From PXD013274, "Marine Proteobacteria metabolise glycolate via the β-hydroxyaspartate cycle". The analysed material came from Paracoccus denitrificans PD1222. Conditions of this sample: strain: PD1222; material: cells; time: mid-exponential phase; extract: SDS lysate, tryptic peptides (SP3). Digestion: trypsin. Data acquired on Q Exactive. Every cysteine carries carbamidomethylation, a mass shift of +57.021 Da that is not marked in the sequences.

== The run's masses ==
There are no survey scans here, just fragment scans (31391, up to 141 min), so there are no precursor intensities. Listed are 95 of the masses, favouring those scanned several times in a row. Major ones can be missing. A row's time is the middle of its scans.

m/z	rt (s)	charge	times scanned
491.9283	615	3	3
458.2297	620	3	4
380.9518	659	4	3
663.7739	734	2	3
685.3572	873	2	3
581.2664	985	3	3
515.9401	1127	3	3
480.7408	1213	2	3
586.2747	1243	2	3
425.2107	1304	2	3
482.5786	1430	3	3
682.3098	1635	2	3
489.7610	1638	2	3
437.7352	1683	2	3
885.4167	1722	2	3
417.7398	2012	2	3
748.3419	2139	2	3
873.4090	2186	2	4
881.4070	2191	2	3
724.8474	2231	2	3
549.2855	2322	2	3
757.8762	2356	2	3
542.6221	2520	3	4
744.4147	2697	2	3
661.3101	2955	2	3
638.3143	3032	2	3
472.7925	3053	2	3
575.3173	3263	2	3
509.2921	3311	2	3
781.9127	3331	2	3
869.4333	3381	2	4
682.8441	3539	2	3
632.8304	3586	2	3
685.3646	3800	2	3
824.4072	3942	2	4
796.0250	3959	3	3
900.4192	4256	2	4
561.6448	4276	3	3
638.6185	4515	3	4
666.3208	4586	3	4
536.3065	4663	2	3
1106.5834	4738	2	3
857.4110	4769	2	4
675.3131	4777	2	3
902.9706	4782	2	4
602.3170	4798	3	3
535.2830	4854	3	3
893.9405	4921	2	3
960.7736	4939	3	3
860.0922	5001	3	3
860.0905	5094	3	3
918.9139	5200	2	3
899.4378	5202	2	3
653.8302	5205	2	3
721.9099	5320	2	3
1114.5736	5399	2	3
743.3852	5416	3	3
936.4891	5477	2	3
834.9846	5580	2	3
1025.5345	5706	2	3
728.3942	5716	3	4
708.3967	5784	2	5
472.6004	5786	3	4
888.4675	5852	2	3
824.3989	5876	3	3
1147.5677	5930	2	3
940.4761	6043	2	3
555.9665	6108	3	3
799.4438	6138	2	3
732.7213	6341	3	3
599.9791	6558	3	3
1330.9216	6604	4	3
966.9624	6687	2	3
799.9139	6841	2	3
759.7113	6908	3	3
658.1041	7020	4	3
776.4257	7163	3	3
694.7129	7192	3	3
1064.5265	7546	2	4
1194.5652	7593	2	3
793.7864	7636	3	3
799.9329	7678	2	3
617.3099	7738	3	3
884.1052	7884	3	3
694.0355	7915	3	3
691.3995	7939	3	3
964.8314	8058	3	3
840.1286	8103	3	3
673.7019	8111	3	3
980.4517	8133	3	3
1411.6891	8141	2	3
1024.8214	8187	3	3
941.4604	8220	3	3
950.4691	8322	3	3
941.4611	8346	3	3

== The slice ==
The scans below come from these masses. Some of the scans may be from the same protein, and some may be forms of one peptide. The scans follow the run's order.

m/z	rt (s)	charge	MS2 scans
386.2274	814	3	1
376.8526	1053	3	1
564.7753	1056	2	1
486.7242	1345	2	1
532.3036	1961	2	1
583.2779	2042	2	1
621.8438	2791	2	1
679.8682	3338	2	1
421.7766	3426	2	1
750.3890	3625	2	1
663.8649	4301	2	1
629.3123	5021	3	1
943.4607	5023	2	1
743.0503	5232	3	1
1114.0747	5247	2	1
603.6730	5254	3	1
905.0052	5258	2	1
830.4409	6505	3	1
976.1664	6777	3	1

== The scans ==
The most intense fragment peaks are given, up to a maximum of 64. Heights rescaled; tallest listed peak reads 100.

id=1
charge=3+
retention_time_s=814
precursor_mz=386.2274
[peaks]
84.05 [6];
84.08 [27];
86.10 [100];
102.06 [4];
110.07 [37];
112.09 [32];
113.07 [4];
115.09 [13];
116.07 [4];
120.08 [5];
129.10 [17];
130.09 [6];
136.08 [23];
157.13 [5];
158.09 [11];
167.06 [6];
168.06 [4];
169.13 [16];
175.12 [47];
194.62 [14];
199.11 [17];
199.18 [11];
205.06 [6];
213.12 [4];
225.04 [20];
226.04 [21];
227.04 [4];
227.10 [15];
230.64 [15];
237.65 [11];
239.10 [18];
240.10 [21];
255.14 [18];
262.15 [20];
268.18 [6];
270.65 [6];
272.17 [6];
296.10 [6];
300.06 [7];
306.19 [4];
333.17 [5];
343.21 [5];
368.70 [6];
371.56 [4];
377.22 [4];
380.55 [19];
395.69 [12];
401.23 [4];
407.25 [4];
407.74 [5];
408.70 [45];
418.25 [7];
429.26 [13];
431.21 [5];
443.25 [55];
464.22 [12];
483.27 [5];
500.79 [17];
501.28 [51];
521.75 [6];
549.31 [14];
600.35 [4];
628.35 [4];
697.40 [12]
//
Annotation:
- y(1), 175.12
- y(2), 272.17
- y(3), 343.21
- y(5), 501.28
- y(6), 600.35
- y(7), 697.40
- y(9)^2+, 500.79
- b(3)^2+, 230.64
- b(7)^2+, 407.74
- b(8)^2+, 443.25
- y(1)-17, 158.09
- y(2)-17, 255.14
- y(5)-18, 483.27
- y(8)-18^2+, 418.25
- b(4)-17^2+, 270.65
- p-17^3+, 380.55
- internal FRP, 401.23
- imm. R-17, 112.09
- imm. F, 120.08
Likeliest peptide: RFRPVGTAPR (0.99)

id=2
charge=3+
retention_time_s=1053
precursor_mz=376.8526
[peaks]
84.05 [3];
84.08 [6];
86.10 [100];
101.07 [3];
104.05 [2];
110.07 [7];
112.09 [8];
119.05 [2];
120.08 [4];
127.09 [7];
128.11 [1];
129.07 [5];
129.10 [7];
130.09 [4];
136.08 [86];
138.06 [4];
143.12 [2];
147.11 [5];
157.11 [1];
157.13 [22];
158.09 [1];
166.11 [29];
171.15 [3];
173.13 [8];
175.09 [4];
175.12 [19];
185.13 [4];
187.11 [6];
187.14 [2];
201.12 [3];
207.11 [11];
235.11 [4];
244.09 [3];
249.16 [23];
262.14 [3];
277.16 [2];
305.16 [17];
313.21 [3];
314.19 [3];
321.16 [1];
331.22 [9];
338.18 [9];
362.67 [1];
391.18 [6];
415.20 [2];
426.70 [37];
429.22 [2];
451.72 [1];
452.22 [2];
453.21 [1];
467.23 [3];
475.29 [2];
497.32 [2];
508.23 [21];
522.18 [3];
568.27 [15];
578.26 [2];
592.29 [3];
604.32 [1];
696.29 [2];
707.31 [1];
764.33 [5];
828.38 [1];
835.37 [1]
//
Annotation:
- y(1), 175.12
- y(2), 331.22
- y(2)^2+, 166.11
- y(4)^2+, 305.16
- y(5)^2+, 362.67
- y(6)^2+, 391.18
- y(7)^2+, 426.70
- y(8)^2+, 508.23
- b(2), 277.16
- y(1)-18, 157.11
- y(1)-17, 158.09
- y(2)-18, 313.21
- y(2)-17, 314.19
- y(3)-17, 429.22
- y(4)-17, 592.29
- y(5)-17, 707.31
- y(6)-17, 764.33
- y(7)-17, 835.37
- a(2), 249.16
- internal AG-28, 101.07
- internal AG, 129.07
- internal YA-28, 207.11
- internal YA, 235.11
- internal AGD, 244.09
- imm. L/I, 86.10
- imm. R-17, 112.09
- imm. Y, 136.08
Likeliest peptide: LYAGDYDRR (0.99)

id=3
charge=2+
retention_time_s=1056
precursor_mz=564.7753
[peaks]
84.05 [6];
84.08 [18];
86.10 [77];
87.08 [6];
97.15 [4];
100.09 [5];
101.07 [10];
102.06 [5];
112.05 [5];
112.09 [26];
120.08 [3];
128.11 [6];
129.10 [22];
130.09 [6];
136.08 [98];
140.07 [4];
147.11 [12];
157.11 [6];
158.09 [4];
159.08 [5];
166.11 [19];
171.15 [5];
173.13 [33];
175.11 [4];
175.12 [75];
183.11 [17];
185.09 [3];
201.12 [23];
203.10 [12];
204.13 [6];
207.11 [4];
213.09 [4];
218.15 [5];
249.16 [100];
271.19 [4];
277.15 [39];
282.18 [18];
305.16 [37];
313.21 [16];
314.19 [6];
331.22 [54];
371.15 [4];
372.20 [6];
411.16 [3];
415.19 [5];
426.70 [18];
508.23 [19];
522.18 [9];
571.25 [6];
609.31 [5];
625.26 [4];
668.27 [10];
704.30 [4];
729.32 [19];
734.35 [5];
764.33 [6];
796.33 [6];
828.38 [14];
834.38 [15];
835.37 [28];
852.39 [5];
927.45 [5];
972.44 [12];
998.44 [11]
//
Same neutral mass as scan 2, in a different charge state and at about the same time. The peaks in common include that scan's b(2), y(1), y(2), y(4)^2+, y(7)^2+ and y(8)^2+.
Annotation:
- y(1), 175.12
- y(2), 331.22
- y(4), 609.31
- y(4)^2+, 305.16
- y(7), 852.39
- y(7)^2+, 426.70
- y(8)^2+, 508.23
- b(2), 277.15
- y(1)-18, 157.11
- y(1)-17, 158.09
- y(2)-18, 313.21
- y(2)-17, 314.19
- y(6)-17, 764.33
- y(7)-18, 834.38
- y(7)-17, 835.37
- y(8)-17, 998.44
- a(2), 249.16
- imm. L/I, 86.10
- imm. R-17, 112.09
- imm. Y, 136.08
Likeliest peptide: LYAGDYDRR (0.99)

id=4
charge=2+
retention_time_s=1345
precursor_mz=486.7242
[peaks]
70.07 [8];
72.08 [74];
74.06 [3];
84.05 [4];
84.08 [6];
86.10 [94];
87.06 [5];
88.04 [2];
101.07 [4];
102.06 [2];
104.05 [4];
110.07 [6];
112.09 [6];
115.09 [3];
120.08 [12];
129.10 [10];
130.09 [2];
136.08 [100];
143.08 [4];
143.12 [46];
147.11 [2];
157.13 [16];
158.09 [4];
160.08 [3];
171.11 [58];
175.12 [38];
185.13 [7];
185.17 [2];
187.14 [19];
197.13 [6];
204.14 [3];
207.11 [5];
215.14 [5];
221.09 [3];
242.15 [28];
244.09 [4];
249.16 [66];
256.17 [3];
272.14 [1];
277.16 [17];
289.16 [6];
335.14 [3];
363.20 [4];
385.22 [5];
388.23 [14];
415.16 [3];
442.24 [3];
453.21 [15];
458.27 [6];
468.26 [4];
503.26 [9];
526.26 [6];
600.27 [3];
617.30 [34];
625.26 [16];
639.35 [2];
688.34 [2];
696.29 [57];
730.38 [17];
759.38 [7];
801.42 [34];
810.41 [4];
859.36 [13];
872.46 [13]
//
Against scan 3, the neutral mass is about 156.10 Da lighter. Shared peaks include scan 3's b(2) and y(1). Moved by the same mass: that scan's y(4) to 453.21 (y(3) here), y(7) to 696.29 (y(6) here).
Annotation:
- y(1), 175.12
- y(3), 453.21
- y(5), 625.26
- y(6), 696.29
- y(7), 859.36
- b(2), 277.16
- y(1)-17, 158.09
- y(2)-18, 272.14
- a(2), 249.16
- internal AGD, 244.09
- imm. L/I, 86.10
- imm. D, 88.04
- imm. R-17, 112.09
- imm. Y, 136.08
Likeliest peptide: LYAGDYDR (0.99)
Probably co-isolated: VAALNDVNR, charge 2, m/z 486.27; its peaks: b(2) 171.11, b(3) 242.15, y(2) 289.16, y(3) 388.23, y(4) 503.26, y(5) 617.30, y(6) 730.38, y(7) 801.42, y(8) 872.46

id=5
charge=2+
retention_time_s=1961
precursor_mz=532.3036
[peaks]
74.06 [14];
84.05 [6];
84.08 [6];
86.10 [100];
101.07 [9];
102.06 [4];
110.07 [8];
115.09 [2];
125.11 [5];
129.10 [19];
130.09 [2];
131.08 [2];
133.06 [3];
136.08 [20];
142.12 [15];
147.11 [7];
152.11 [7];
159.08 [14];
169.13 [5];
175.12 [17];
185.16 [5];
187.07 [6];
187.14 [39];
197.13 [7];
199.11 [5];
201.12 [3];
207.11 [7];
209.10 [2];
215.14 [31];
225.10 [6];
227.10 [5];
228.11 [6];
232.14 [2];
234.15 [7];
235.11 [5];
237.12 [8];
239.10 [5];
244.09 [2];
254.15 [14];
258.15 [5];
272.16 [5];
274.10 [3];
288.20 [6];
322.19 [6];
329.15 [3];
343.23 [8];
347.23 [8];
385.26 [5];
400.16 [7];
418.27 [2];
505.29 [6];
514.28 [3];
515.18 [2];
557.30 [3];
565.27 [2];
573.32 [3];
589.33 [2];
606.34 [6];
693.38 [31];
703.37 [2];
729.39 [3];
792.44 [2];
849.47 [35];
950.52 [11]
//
Annotation:
- y(1), 147.11
- y(2), 234.15
- y(3), 347.23
- y(4), 418.27
- y(5), 505.29
- y(6), 606.34
- y(7), 693.38
- y(8), 792.44
- y(9), 849.47
- y(10), 950.52
- b(2), 215.14
- b(3), 272.16
- y(1)-18, 129.10
- y(1)-17, 130.09
- b(2)-18, 197.13
- b(3)-18, 254.15
- a(2), 187.14
- internal TG-28, 131.08
- internal TG, 159.08
- internal LS, 201.12
- internal TGV, 258.15
- imm. T, 74.06
- imm. K-17, 84.08
- imm. L/I, 86.10
Likeliest peptide: LTGVSTSALSK (0.99)

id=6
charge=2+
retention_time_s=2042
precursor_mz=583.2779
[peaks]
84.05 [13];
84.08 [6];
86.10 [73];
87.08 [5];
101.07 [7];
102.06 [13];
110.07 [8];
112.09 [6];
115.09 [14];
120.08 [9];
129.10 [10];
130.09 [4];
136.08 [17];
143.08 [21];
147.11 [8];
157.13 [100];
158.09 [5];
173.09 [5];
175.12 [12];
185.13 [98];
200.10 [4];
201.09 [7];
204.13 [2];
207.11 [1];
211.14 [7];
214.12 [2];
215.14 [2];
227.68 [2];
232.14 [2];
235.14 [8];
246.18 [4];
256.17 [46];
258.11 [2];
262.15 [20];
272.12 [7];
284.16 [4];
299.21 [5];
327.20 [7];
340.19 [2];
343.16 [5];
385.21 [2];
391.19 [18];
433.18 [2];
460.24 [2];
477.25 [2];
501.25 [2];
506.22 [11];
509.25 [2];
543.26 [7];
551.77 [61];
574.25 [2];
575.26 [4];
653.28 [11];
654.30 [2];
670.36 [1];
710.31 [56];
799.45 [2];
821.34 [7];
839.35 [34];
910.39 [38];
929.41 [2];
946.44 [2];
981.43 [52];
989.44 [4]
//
Annotation:
- y(1), 175.12
- y(2), 262.15
- y(3), 391.19
- y(4), 506.22
- y(5), 653.28
- y(6), 710.31
- y(7), 839.35
- y(8), 910.39
- y(9), 981.43
- b(2), 185.13
- b(3), 256.17
- b(4), 327.20
- y(1)-17, 158.09
- y(7)-18, 821.34
- a(2), 157.13
- a(4), 299.21
- internal AA-28, 115.09
- internal AA, 143.08
- internal AE-28, 173.09
- internal AE, 201.09
- internal AEG, 258.11
- internal AAE, 272.12
- internal LAAE, 385.21
- imm. E-18, 84.05
- imm. L/I, 86.10
- imm. E, 102.06
- imm. R-17, 112.09
- imm. F, 120.08
Likeliest peptide: ALAAEGFDESR (0.99)

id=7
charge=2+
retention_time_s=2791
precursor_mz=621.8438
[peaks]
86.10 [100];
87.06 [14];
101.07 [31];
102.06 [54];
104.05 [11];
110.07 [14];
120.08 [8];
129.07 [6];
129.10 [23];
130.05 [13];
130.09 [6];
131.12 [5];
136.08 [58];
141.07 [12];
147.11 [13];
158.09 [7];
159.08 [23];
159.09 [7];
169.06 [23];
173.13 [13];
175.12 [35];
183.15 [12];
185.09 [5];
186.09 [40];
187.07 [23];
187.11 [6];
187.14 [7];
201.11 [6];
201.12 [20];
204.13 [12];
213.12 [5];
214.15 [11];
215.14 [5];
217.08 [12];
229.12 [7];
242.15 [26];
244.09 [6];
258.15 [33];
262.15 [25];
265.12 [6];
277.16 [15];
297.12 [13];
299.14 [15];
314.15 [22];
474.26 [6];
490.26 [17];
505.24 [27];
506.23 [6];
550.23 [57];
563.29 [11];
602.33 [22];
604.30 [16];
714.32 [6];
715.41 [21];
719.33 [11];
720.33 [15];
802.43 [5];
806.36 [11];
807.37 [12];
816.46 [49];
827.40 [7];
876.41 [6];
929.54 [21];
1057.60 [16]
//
Annotation:
- y(1), 175.12
- y(4), 474.26
- y(5), 602.33
- y(6), 715.41
- y(7), 816.46
- y(8), 929.54
- y(9), 1057.60
- b(2), 186.09
- b(3), 314.15
- b(2)-17, 169.06
- b(3)-17, 297.12
- a(2), 158.09
- imm. L/I, 86.10
- imm. Q, 101.07
- imm. E, 102.06
Likeliest peptide: GQQLTLQEVAR (0.99)

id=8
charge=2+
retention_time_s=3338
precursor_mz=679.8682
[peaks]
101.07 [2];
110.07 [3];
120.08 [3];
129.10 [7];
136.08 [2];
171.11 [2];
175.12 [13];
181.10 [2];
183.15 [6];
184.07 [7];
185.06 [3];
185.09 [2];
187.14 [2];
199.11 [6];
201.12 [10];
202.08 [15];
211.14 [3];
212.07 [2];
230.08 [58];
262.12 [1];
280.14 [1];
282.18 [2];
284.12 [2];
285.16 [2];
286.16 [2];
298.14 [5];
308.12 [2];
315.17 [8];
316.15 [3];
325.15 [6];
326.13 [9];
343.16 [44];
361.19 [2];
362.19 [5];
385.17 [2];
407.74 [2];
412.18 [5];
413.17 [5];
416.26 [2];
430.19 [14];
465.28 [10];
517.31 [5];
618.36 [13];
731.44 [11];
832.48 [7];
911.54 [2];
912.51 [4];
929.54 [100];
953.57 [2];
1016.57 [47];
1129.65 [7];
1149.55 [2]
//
Annotation:
- y(1), 175.12
- y(3), 416.26
- y(4), 517.31
- y(5), 618.36
- y(6), 731.44
- y(7), 832.48
- y(8), 929.54
- y(8)^2+, 465.28
- y(9), 1016.57
- b(2), 230.08
- b(3), 343.16
- b(4), 430.19
- y(7)-18^2+, 407.74
- y(8)-18, 911.54
- y(8)-17, 912.51
- b(2)-18, 212.07
- b(3)-18, 325.15
- b(3)-17, 326.13
- b(4)-18, 412.18
- b(4)-17, 413.17
- a(2), 202.08
- a(3), 315.17
- internal PT-28, 171.11
- internal PT-18, 181.10
- internal SP, 185.09
- internal PT, 199.11
- internal LS, 201.12
- internal DLS-18, 298.14
- internal DLS, 316.15
- imm. Q, 101.07
Likeliest peptide: NDLSPTLTTLQR (0.99)

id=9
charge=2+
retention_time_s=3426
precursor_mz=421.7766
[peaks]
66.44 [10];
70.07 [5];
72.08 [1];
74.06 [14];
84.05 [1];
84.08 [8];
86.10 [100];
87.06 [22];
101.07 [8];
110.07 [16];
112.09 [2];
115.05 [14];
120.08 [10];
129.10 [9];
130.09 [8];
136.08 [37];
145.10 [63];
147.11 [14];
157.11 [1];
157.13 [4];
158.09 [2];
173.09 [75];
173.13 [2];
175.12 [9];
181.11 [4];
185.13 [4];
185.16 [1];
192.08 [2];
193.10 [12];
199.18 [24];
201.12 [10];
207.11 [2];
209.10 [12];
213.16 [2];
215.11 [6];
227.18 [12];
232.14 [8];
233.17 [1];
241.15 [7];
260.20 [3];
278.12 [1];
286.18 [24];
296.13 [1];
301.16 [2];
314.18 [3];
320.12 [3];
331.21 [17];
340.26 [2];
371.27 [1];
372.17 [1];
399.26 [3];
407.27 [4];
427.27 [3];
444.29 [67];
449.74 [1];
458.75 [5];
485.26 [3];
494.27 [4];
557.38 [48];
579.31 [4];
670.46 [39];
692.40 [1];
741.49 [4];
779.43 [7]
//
Annotation:
- y(1), 175.12
- y(2), 232.14
- y(3), 331.21
- y(4), 444.29
- y(5), 557.38
- y(6), 670.46
- y(7), 741.49
- b(2), 173.09
- b(3), 286.18
- b(4), 399.26
- y(1)-18, 157.11
- y(1)-17, 158.09
- y(2)-17, 215.11
- y(3)-17, 314.18
- y(4)-17, 427.27
- a(1), 74.06
- a(2), 145.10
- a(4), 371.27
- internal AL-28, 157.13
- internal AL, 185.13
- internal LV-28, 185.16
- internal LI-28, 199.18
- internal LV, 213.16
- internal LI, 227.18
- internal LIL, 340.26
- imm. V, 72.08
- imm. L/I, 86.10
- imm. R-17, 112.09
Likeliest peptide: TALILVGR (0.99)
Probably co-isolated: GGYAHSLGDFIK, charge 3, m/z 422.22; its peaks: b(2) 115.05, y(1) 147.11, y(2) 260.20, y(3) 407.27, y(5) 579.31, y(6) 692.40, y(7) 779.43

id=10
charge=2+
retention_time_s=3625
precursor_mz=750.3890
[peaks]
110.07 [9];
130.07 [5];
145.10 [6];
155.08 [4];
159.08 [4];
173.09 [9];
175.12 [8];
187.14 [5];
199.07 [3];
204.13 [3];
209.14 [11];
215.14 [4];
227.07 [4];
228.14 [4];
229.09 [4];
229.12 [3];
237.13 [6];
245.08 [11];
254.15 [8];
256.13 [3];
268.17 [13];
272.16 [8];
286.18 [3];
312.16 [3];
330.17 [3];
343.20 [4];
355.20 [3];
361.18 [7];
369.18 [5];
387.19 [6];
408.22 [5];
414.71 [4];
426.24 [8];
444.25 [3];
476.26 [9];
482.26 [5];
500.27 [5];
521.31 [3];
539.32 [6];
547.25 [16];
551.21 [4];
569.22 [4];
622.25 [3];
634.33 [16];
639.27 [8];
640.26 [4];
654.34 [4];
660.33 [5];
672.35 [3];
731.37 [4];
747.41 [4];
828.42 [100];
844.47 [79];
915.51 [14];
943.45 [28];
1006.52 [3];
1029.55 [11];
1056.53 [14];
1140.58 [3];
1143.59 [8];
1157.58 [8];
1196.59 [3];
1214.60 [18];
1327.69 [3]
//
Annotation:
- y(1), 175.12
- y(3), 361.18
- y(5), 547.25
- y(6), 660.33
- y(7), 731.37
- y(8), 828.42
- y(8)^2+, 414.71
- y(9), 943.45
- y(10), 1056.53
- y(11), 1157.58
- y(12), 1214.60
- y(13), 1327.69
- b(2), 173.09
- b(3), 286.18
- b(4), 343.20
- b(5), 444.25
- b(7), 672.35
- b(2)-18, 155.08
- b(3)-18, 268.17
- b(5)-18, 426.24
- b(6)-18, 539.32
- b(7)-18, 654.34
- a(2), 145.10
- internal GT, 159.08
- internal TL-28, 187.14
- internal TL, 215.14
- internal LD, 229.12
- internal TLG-18, 254.15
- internal TLG, 272.16
- internal TLD-18, 312.16
- internal TLD, 330.17
- internal GTLD, 387.19
Likeliest peptide: ATLGTLDPAIGEGER (0.99)
Probably co-isolated: EDLNNAPIGTGPFR, charge 2, m/z 750.88; its peaks: b(2) 245.08, y(4) 476.26, y(6) 634.33, y(7) 747.41, y(8) 844.47, y(9) 915.51, y(10) 1029.55, y(11) 1143.59

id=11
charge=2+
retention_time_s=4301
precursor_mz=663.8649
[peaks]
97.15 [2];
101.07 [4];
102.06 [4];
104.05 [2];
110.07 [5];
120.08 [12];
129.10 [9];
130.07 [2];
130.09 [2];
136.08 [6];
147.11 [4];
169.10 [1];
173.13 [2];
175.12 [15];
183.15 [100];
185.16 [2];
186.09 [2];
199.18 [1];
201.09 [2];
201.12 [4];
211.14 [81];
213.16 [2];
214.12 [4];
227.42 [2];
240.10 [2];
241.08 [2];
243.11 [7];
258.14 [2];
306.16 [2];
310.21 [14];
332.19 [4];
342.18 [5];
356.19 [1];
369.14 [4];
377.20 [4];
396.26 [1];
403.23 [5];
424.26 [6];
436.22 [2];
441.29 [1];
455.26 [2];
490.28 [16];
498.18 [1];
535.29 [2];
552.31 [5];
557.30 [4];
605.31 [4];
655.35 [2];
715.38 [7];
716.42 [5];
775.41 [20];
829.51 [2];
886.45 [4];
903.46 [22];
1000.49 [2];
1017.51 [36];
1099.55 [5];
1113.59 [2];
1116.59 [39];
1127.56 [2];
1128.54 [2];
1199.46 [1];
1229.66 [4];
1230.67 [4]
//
Annotation:
- y(1), 175.12
- y(2), 306.16
- y(3), 377.20
- y(4), 490.28
- y(5), 605.31
- y(7), 775.41
- y(8), 903.46
- y(9), 1017.51
- y(10), 1116.59
- y(11), 1229.66
- b(2), 211.14
- b(3), 310.21
- b(4), 424.26
- b(5), 552.31
- y(8)-17, 886.45
- y(9)-17, 1000.49
- y(10)-17, 1099.55
- b(5)-17, 535.29
- a(2), 183.15
- a(4), 396.26
- p-17^2+, 655.35
- internal IV-28, 185.16
- internal IV, 213.16
- internal VN, 214.12
- internal NQ, 243.11
- internal VNQ, 342.18
- internal NQI, 356.19
- internal IVNQ, 455.26
- imm. Q, 101.07
- imm. M, 104.05
- y(11) M+1, 1230.67
Likeliest peptide: PIVNQIGDIAMR (0.99)

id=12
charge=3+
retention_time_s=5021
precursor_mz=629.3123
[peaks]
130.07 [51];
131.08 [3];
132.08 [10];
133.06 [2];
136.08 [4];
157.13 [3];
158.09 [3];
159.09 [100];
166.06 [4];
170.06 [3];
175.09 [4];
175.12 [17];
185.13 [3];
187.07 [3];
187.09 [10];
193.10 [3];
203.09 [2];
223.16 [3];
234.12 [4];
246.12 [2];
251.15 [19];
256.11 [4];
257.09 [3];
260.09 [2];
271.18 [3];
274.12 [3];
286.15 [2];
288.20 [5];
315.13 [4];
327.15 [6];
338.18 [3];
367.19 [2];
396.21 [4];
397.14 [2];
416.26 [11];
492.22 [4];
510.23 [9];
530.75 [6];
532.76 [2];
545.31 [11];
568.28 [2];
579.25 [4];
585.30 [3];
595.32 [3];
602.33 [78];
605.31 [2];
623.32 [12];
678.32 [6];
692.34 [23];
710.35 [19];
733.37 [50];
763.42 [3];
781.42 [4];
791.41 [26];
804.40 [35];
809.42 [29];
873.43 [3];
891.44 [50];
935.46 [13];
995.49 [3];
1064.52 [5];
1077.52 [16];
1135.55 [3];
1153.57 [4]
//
Annotation:
- y(1), 175.12
- y(2), 288.20
- y(3), 416.26
- y(4), 545.31
- y(5), 602.33
- y(6), 733.37
- y(6)^2+, 367.19
- y(7), 804.40
- y(8), 891.44
- y(9), 1077.52
- b(2), 251.15
- b(3), 338.18
- b(5), 510.23
- b(6), 623.32
- b(7), 710.35
- b(8), 809.42
- b(9), 995.49
- b(11), 1153.57
- y(1)-17, 158.09
- y(2)-17, 271.18
- y(5)-17, 585.30
- y(8)-18, 873.43
- y(9)-17^2+, 530.75
- b(5)-18, 492.22
- b(6)-18, 605.31
- b(7)-18, 692.34
- b(8)-18, 791.41
- b(8)-18^2+, 396.21
- b(10)-18, 1064.52
- b(10)-18^2+, 532.76
- b(11)-18, 1135.55
- b(11)-18^2+, 568.28
- a(2), 223.16
- a(6), 595.32
- a(8), 781.42
- internal AM-28, 175.09
- internal GE, 187.07
- internal AM, 203.09
- internal WS-28, 246.12
- internal WS-18, 256.11
- internal SGD, 260.09
- internal WS, 274.12
- internal VW, 286.15
- internal GEQ, 315.13
- internal HSGD, 397.14
- imm. W, 159.09
Likeliest peptide: LHSGDLSVWSAMGEQLR (0.99)

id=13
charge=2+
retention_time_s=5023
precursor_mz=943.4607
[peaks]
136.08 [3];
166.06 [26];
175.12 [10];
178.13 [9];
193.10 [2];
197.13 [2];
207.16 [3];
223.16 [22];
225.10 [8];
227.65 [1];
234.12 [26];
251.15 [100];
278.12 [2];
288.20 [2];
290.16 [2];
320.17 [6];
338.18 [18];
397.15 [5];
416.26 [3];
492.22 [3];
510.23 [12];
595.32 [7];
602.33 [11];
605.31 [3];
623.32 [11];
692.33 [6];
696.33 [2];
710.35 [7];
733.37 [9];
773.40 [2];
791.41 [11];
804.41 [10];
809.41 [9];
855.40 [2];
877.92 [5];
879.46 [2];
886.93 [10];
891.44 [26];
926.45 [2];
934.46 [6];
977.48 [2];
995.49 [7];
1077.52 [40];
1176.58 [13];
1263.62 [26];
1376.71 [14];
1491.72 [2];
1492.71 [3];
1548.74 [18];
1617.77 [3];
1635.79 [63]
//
Same neutral mass as scan 12, in a different charge state and at about the same time. Shared peaks include scan 12's y(1), y(2), y(3), y(5), y(6), y(7), y(8) and y(9).
Annotation:
- y(1), 175.12
- y(2), 288.20
- y(3), 416.26
- y(5), 602.33
- y(6), 733.37
- y(7), 804.41
- y(8), 891.44
- y(9), 1077.52
- y(10), 1176.58
- y(11), 1263.62
- y(12), 1376.71
- y(13), 1491.72
- y(14), 1548.74
- y(15), 1635.79
- y(16)^2+, 886.93
- b(2), 251.15
- b(3), 338.18
- b(5), 510.23
- b(6), 623.32
- b(7), 710.35
- b(8), 809.41
- b(9), 995.49
- y(15)-18, 1617.77
- y(16)-18^2+, 877.92
- b(3)-18, 320.17
- b(5)-18, 492.22
- b(6)-18, 605.31
- b(7)-18, 692.33
- b(8)-18, 791.41
- b(9)-18, 977.48
- a(2), 223.16
- a(6), 595.32
- p-18^2+, 934.46
- internal HS, 225.10
- internal HSGD, 397.15
- y(13) M+1, 1492.71
Likeliest peptide: LHSGDLSVWSAMGEQLR (0.99)

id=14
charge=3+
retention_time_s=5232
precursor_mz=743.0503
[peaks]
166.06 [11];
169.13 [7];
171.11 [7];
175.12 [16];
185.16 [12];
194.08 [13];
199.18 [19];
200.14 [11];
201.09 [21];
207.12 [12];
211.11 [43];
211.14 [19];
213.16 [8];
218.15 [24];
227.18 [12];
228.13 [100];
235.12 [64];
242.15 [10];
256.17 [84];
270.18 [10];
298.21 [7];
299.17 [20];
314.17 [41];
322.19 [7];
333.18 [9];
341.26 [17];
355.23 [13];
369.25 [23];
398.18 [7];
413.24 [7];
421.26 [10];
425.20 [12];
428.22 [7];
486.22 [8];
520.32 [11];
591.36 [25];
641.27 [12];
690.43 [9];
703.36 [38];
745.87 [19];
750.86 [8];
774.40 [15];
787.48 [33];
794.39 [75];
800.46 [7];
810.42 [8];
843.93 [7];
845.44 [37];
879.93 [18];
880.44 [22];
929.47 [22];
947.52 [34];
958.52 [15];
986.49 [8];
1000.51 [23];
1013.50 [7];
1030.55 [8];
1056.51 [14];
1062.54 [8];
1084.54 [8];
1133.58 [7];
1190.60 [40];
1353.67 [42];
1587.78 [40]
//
Annotation:
- y(1), 175.12
- y(2), 322.19
- y(3), 421.26
- y(4), 520.32
- y(5), 591.36
- y(6), 690.43
- y(7), 787.48
- y(8), 947.52
- y(9), 1062.54
- y(10), 1133.58
- y(11), 1190.60
- y(12), 1353.67
- y(13)^2+, 745.87
- y(14), 1587.78
- y(14)^2+, 794.39
- y(15)^2+, 843.93
- y(18)^2+, 1000.51
- b(2), 228.13
- b(3), 299.17
- b(4), 428.22
- b(2)-17, 211.11
- a(2), 200.14
- internal VA, 171.11
- internal LV-28, 185.16
- internal AE, 201.09
- internal PH-28, 207.12
- internal LV, 213.16
- internal PH, 235.12
- internal VAV, 270.18
- internal AEL, 314.17
- internal VAVV, 369.25
- internal PHY, 398.18
- internal AELV, 413.24
- internal PHYGAD, 641.27
Likeliest peptide: VQAELVPHYGADCPVAVVFR (0.99)

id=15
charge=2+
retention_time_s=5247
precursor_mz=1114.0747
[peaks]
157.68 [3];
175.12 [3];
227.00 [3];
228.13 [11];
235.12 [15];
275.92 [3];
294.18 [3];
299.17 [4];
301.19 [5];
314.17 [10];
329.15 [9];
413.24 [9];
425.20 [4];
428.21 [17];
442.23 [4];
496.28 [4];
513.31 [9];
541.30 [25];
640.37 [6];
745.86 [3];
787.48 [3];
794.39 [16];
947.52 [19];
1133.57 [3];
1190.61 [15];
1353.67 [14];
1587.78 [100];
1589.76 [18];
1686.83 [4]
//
The same neutral mass as scan 14, at another charge and at about the same time. The peaks in common include scan 14's y(7), y(8), y(10), y(11), y(12), y(13)^2+, y(14) and y(14)^2+.
Annotation:
- y(1), 175.12
- y(7), 787.48
- y(8), 947.52
- y(10), 1133.57
- y(11), 1190.61
- y(12), 1353.67
- y(13)^2+, 745.86
- y(14), 1587.78
- y(14)^2+, 794.39
- y(15), 1686.83
- b(2), 228.13
- b(3), 299.17
- b(4), 428.21
- b(5), 541.30
- b(6), 640.37
- a(5), 513.31
- internal PH, 235.12
- internal AEL, 314.17
- internal QAE, 329.15
- internal AELV, 413.24
- internal QAEL, 442.23
Likeliest peptide: VQAELVPHYGADCPVAVVFR (0.99)

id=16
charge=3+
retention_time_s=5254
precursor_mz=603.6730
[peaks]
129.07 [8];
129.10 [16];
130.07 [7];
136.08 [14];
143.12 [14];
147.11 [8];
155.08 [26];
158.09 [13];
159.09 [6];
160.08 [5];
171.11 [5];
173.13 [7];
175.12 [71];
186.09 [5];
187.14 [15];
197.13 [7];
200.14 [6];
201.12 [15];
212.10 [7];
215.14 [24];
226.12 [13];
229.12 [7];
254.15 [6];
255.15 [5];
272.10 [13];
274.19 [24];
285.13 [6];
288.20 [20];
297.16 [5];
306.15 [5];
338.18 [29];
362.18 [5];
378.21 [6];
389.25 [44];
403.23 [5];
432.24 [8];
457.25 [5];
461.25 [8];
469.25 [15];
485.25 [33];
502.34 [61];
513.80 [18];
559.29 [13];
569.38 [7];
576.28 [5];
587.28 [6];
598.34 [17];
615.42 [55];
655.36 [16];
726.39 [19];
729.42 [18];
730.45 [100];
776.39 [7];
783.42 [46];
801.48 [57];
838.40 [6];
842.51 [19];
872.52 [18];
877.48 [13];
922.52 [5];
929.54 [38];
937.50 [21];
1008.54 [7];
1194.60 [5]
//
Annotation:
- y(1), 175.12
- y(2), 288.20
- y(3), 389.25
- y(4), 502.34
- y(5), 615.42
- y(6), 730.45
- y(7), 801.48
- y(8), 872.52
- y(9), 929.54
- y(10)^2+, 513.80
- b(2), 201.12
- b(3), 338.18
- b(4), 485.25
- b(5), 598.34
- b(6), 655.36
- b(7), 726.39
- b(8), 783.42
- b(10), 937.50
- b(10)^2+, 469.25
- b(11), 1008.54
- b(13), 1194.60
- y(1)-17, 158.09
- a(2), 173.13
- a(4), 457.25
- internal GA, 129.07
- internal IG-28, 143.12
- internal GP, 155.08
- internal IG, 171.11
- internal GAG, 186.09
- internal IT-28, 187.14
- internal IT-18, 197.13
- internal GPG, 212.10
- internal IT, 215.14
- internal AGP, 226.12
- internal DL, 229.12
- internal HF, 285.13
- internal PGAA, 297.16
Likeliest peptide: TVHFIGAGPGAADLITLR (0.99)

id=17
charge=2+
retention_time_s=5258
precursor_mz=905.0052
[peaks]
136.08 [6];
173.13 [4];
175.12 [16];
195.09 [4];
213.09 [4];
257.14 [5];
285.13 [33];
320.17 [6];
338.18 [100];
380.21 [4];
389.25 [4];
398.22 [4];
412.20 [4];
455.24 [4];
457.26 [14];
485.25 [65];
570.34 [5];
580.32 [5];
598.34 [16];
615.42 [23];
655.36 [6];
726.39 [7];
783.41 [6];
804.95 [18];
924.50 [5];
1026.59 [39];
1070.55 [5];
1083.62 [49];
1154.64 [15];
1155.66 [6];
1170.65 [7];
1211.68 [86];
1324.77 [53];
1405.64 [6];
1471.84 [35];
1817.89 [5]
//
Same neutral mass as scan 16, in a different charge state and at about the same time. The peaks in common include that scan's b(4), b(5), b(6), b(7), b(8), y(1), y(3) and y(5).
Annotation:
- y(1), 175.12
- y(3), 389.25
- y(5), 615.42
- y(10), 1026.59
- y(11), 1083.62
- y(12), 1154.64
- y(13), 1211.68
- y(14), 1324.77
- y(15), 1471.84
- y(16)^2+, 804.95
- b(3), 338.18
- b(4), 485.25
- b(5), 598.34
- b(6), 655.36
- b(7), 726.39
- b(8), 783.41
- b(3)-18, 320.17
- b(5)-18, 580.32
- a(2), 173.13
- a(4), 457.26
- a(5), 570.34
- internal HF-28, 257.14
- internal HF, 285.13
- internal HFI, 398.22
- internal HFIG, 455.24
Likeliest peptide: TVHFIGAGPGAADLITLR (0.99)

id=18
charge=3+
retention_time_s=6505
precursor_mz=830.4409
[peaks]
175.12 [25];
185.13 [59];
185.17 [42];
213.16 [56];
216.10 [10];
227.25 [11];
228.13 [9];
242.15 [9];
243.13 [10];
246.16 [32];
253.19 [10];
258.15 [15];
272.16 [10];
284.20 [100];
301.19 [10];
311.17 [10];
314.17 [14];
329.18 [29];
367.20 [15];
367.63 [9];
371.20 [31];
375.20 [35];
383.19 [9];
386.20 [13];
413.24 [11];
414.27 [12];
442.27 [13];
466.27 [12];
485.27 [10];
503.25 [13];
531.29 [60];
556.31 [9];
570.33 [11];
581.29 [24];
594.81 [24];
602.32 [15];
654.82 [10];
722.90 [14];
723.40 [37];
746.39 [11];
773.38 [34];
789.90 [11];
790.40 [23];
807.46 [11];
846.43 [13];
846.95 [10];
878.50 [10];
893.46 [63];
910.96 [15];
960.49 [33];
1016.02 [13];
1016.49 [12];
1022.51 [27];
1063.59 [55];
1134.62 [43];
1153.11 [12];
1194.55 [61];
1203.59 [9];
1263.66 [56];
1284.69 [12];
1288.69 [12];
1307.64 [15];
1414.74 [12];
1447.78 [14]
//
Annotation:
- y(1), 175.12
- y(5), 531.29
- y(6), 602.32
- y(9), 893.46
- y(10), 1022.51
- y(12), 1194.55
- y(13), 1307.64
- y(15)^2+, 746.39
- y(16)^2+, 789.90
- y(17)^2+, 846.43
- y(18)^2+, 910.96
- y(19)^2+, 960.49
- y(23)^2+, 1153.11
- b(2), 185.13
- b(3), 272.16
- b(4), 329.18
- b(5), 442.27
- b(6), 570.33
- y(20)-17^2+, 1016.02
- b(4)-18, 311.17
- a(4), 301.19
- a(5), 414.27
- internal ASG, 216.10
- internal SGL, 258.15
- internal LLG, 284.20
- internal SGLQ, 386.20
Likeliest peptide: IASGLQVELSALLGDEPGHAPTTGR (0.99)

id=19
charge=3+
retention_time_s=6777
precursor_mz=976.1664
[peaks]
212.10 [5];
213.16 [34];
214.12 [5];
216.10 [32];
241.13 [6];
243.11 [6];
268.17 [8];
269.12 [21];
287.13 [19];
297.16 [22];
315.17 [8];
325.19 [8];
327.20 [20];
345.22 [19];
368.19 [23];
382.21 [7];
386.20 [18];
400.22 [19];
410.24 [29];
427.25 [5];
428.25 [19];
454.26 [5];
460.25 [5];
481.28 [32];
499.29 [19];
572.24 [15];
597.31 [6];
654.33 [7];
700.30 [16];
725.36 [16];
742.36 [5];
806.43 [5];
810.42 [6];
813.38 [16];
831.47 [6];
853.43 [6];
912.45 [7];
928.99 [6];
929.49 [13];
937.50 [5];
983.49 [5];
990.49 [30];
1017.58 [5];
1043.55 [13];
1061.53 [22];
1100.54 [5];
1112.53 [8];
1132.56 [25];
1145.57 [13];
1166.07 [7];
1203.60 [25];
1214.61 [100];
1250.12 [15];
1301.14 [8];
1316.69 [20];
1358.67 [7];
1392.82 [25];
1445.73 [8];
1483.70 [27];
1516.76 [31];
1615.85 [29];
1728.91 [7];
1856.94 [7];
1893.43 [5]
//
Annotation:
- y(3), 345.22
- y(4), 460.25
- y(5), 597.31
- y(6), 654.33
- y(7), 725.36
- y(8), 853.43
- y(9), 990.49
- y(10), 1061.53
- y(11), 1132.56
- y(12), 1203.60
- y(13), 1316.69
- y(14), 1445.73
- y(15), 1516.76
- y(16), 1615.85
- y(17), 1728.91
- y(18), 1856.94
- y(18)^2+, 928.99
- y(21)^2+, 1100.54
- y(22)^2+, 1166.07
- y(23)^2+, 1214.61
- y(24)^2+, 1250.12
- b(2), 213.16
- b(3), 327.20
- b(4), 428.25
- b(5), 499.29
- b(4)-18, 410.24
- b(5)-18, 481.28
- b(9)-18, 937.50
- internal VN, 214.12
- internal NT, 216.10
- internal NTA-18, 269.12
- internal NTA, 287.13
- internal VNT-18, 297.16
- internal VNT, 315.17
- internal VNTA, 386.20
- internal PMDLD, 572.24
- internal PMDLDQ, 700.30
Likeliest peptide: IVNTAPMDLDQIVAEIAAAHQAGHDVAR (0.99)

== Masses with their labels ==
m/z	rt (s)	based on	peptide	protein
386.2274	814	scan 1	RFRPVGTAPR	Precorrin-4 C11-methyltransferase (A1B533)
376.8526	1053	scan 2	LYAGDYDRR	Precorrin-4 C11-methyltransferase (A1B533)
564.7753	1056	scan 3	LYAGDYDRR	Precorrin-4 C11-methyltransferase (A1B533)
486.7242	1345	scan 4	LYAGDYDR	Precorrin-4 C11-methyltransferase (A1B533)
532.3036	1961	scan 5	LTGVSTSALSK	Transcriptional regulator, XRE family (A1BBN6)
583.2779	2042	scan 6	ALAAEGFDESR	Precorrin-4 C11-methyltransferase (A1B533)
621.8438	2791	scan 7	GQQLTLQEVAR	Transcriptional regulator, XRE family (A1BBN6)
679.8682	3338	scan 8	NDLSPTLTTLQR	Transcriptional regulator, XRE family (A1BBN6)
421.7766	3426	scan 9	TALILVGR	Precorrin-4 C11-methyltransferase (A1B533)
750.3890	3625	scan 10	ATLGTLDPAIGEGER	Precorrin-4 C11-methyltransferase (A1B533)
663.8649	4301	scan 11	PIVNQIGDIAMR	Transcriptional regulator, XRE family (A1BBN6)
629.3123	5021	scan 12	LHSGDLSVWSAMGEQLR	Precorrin-4 C11-methyltransferase (A1B533)
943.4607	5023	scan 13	LHSGDLSVWSAMGEQLR	Precorrin-4 C11-methyltransferase (A1B533)
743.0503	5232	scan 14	VQAELVPHYGADCPVAVVFR	Precorrin-4 C11-methyltransferase (A1B533)
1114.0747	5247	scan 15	VQAELVPHYGADCPVAVVFR	Precorrin-4 C11-methyltransferase (A1B533)
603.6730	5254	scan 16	TVHFIGAGPGAADLITLR	Precorrin-4 C11-methyltransferase (A1B533)
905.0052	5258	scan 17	TVHFIGAGPGAADLITLR	Precorrin-4 C11-methyltransferase (A1B533)
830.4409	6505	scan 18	IASGLQVELSALLGDEPGHAPTTGR	Transcriptional regulator, XRE family (A1BBN6)
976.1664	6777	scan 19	IVNTAPMDLDQIVAEIAAAHQAGHDVAR	Precorrin-4 C11-methyltransferase (A1B533)

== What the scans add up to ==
- Scans 1, 2, 3, 4, 6, 9, 10, 12, 13, 14, 15, 16, 17 and 19: 10 peptides of Precorrin-4 C11-methyltransferase (Pden_2540, A1B533). These scans cover residues 2-19, 51-95, 173-192 and 203-254 of its 257 residues.
- Scans 5, 7, 8, 11 and 18: 5 peptides of Transcriptional regulator, XRE family (Pden_4870, A1BBN6). These scans cover residues 2-13, 38-59 and 63-99 of its 211 residues.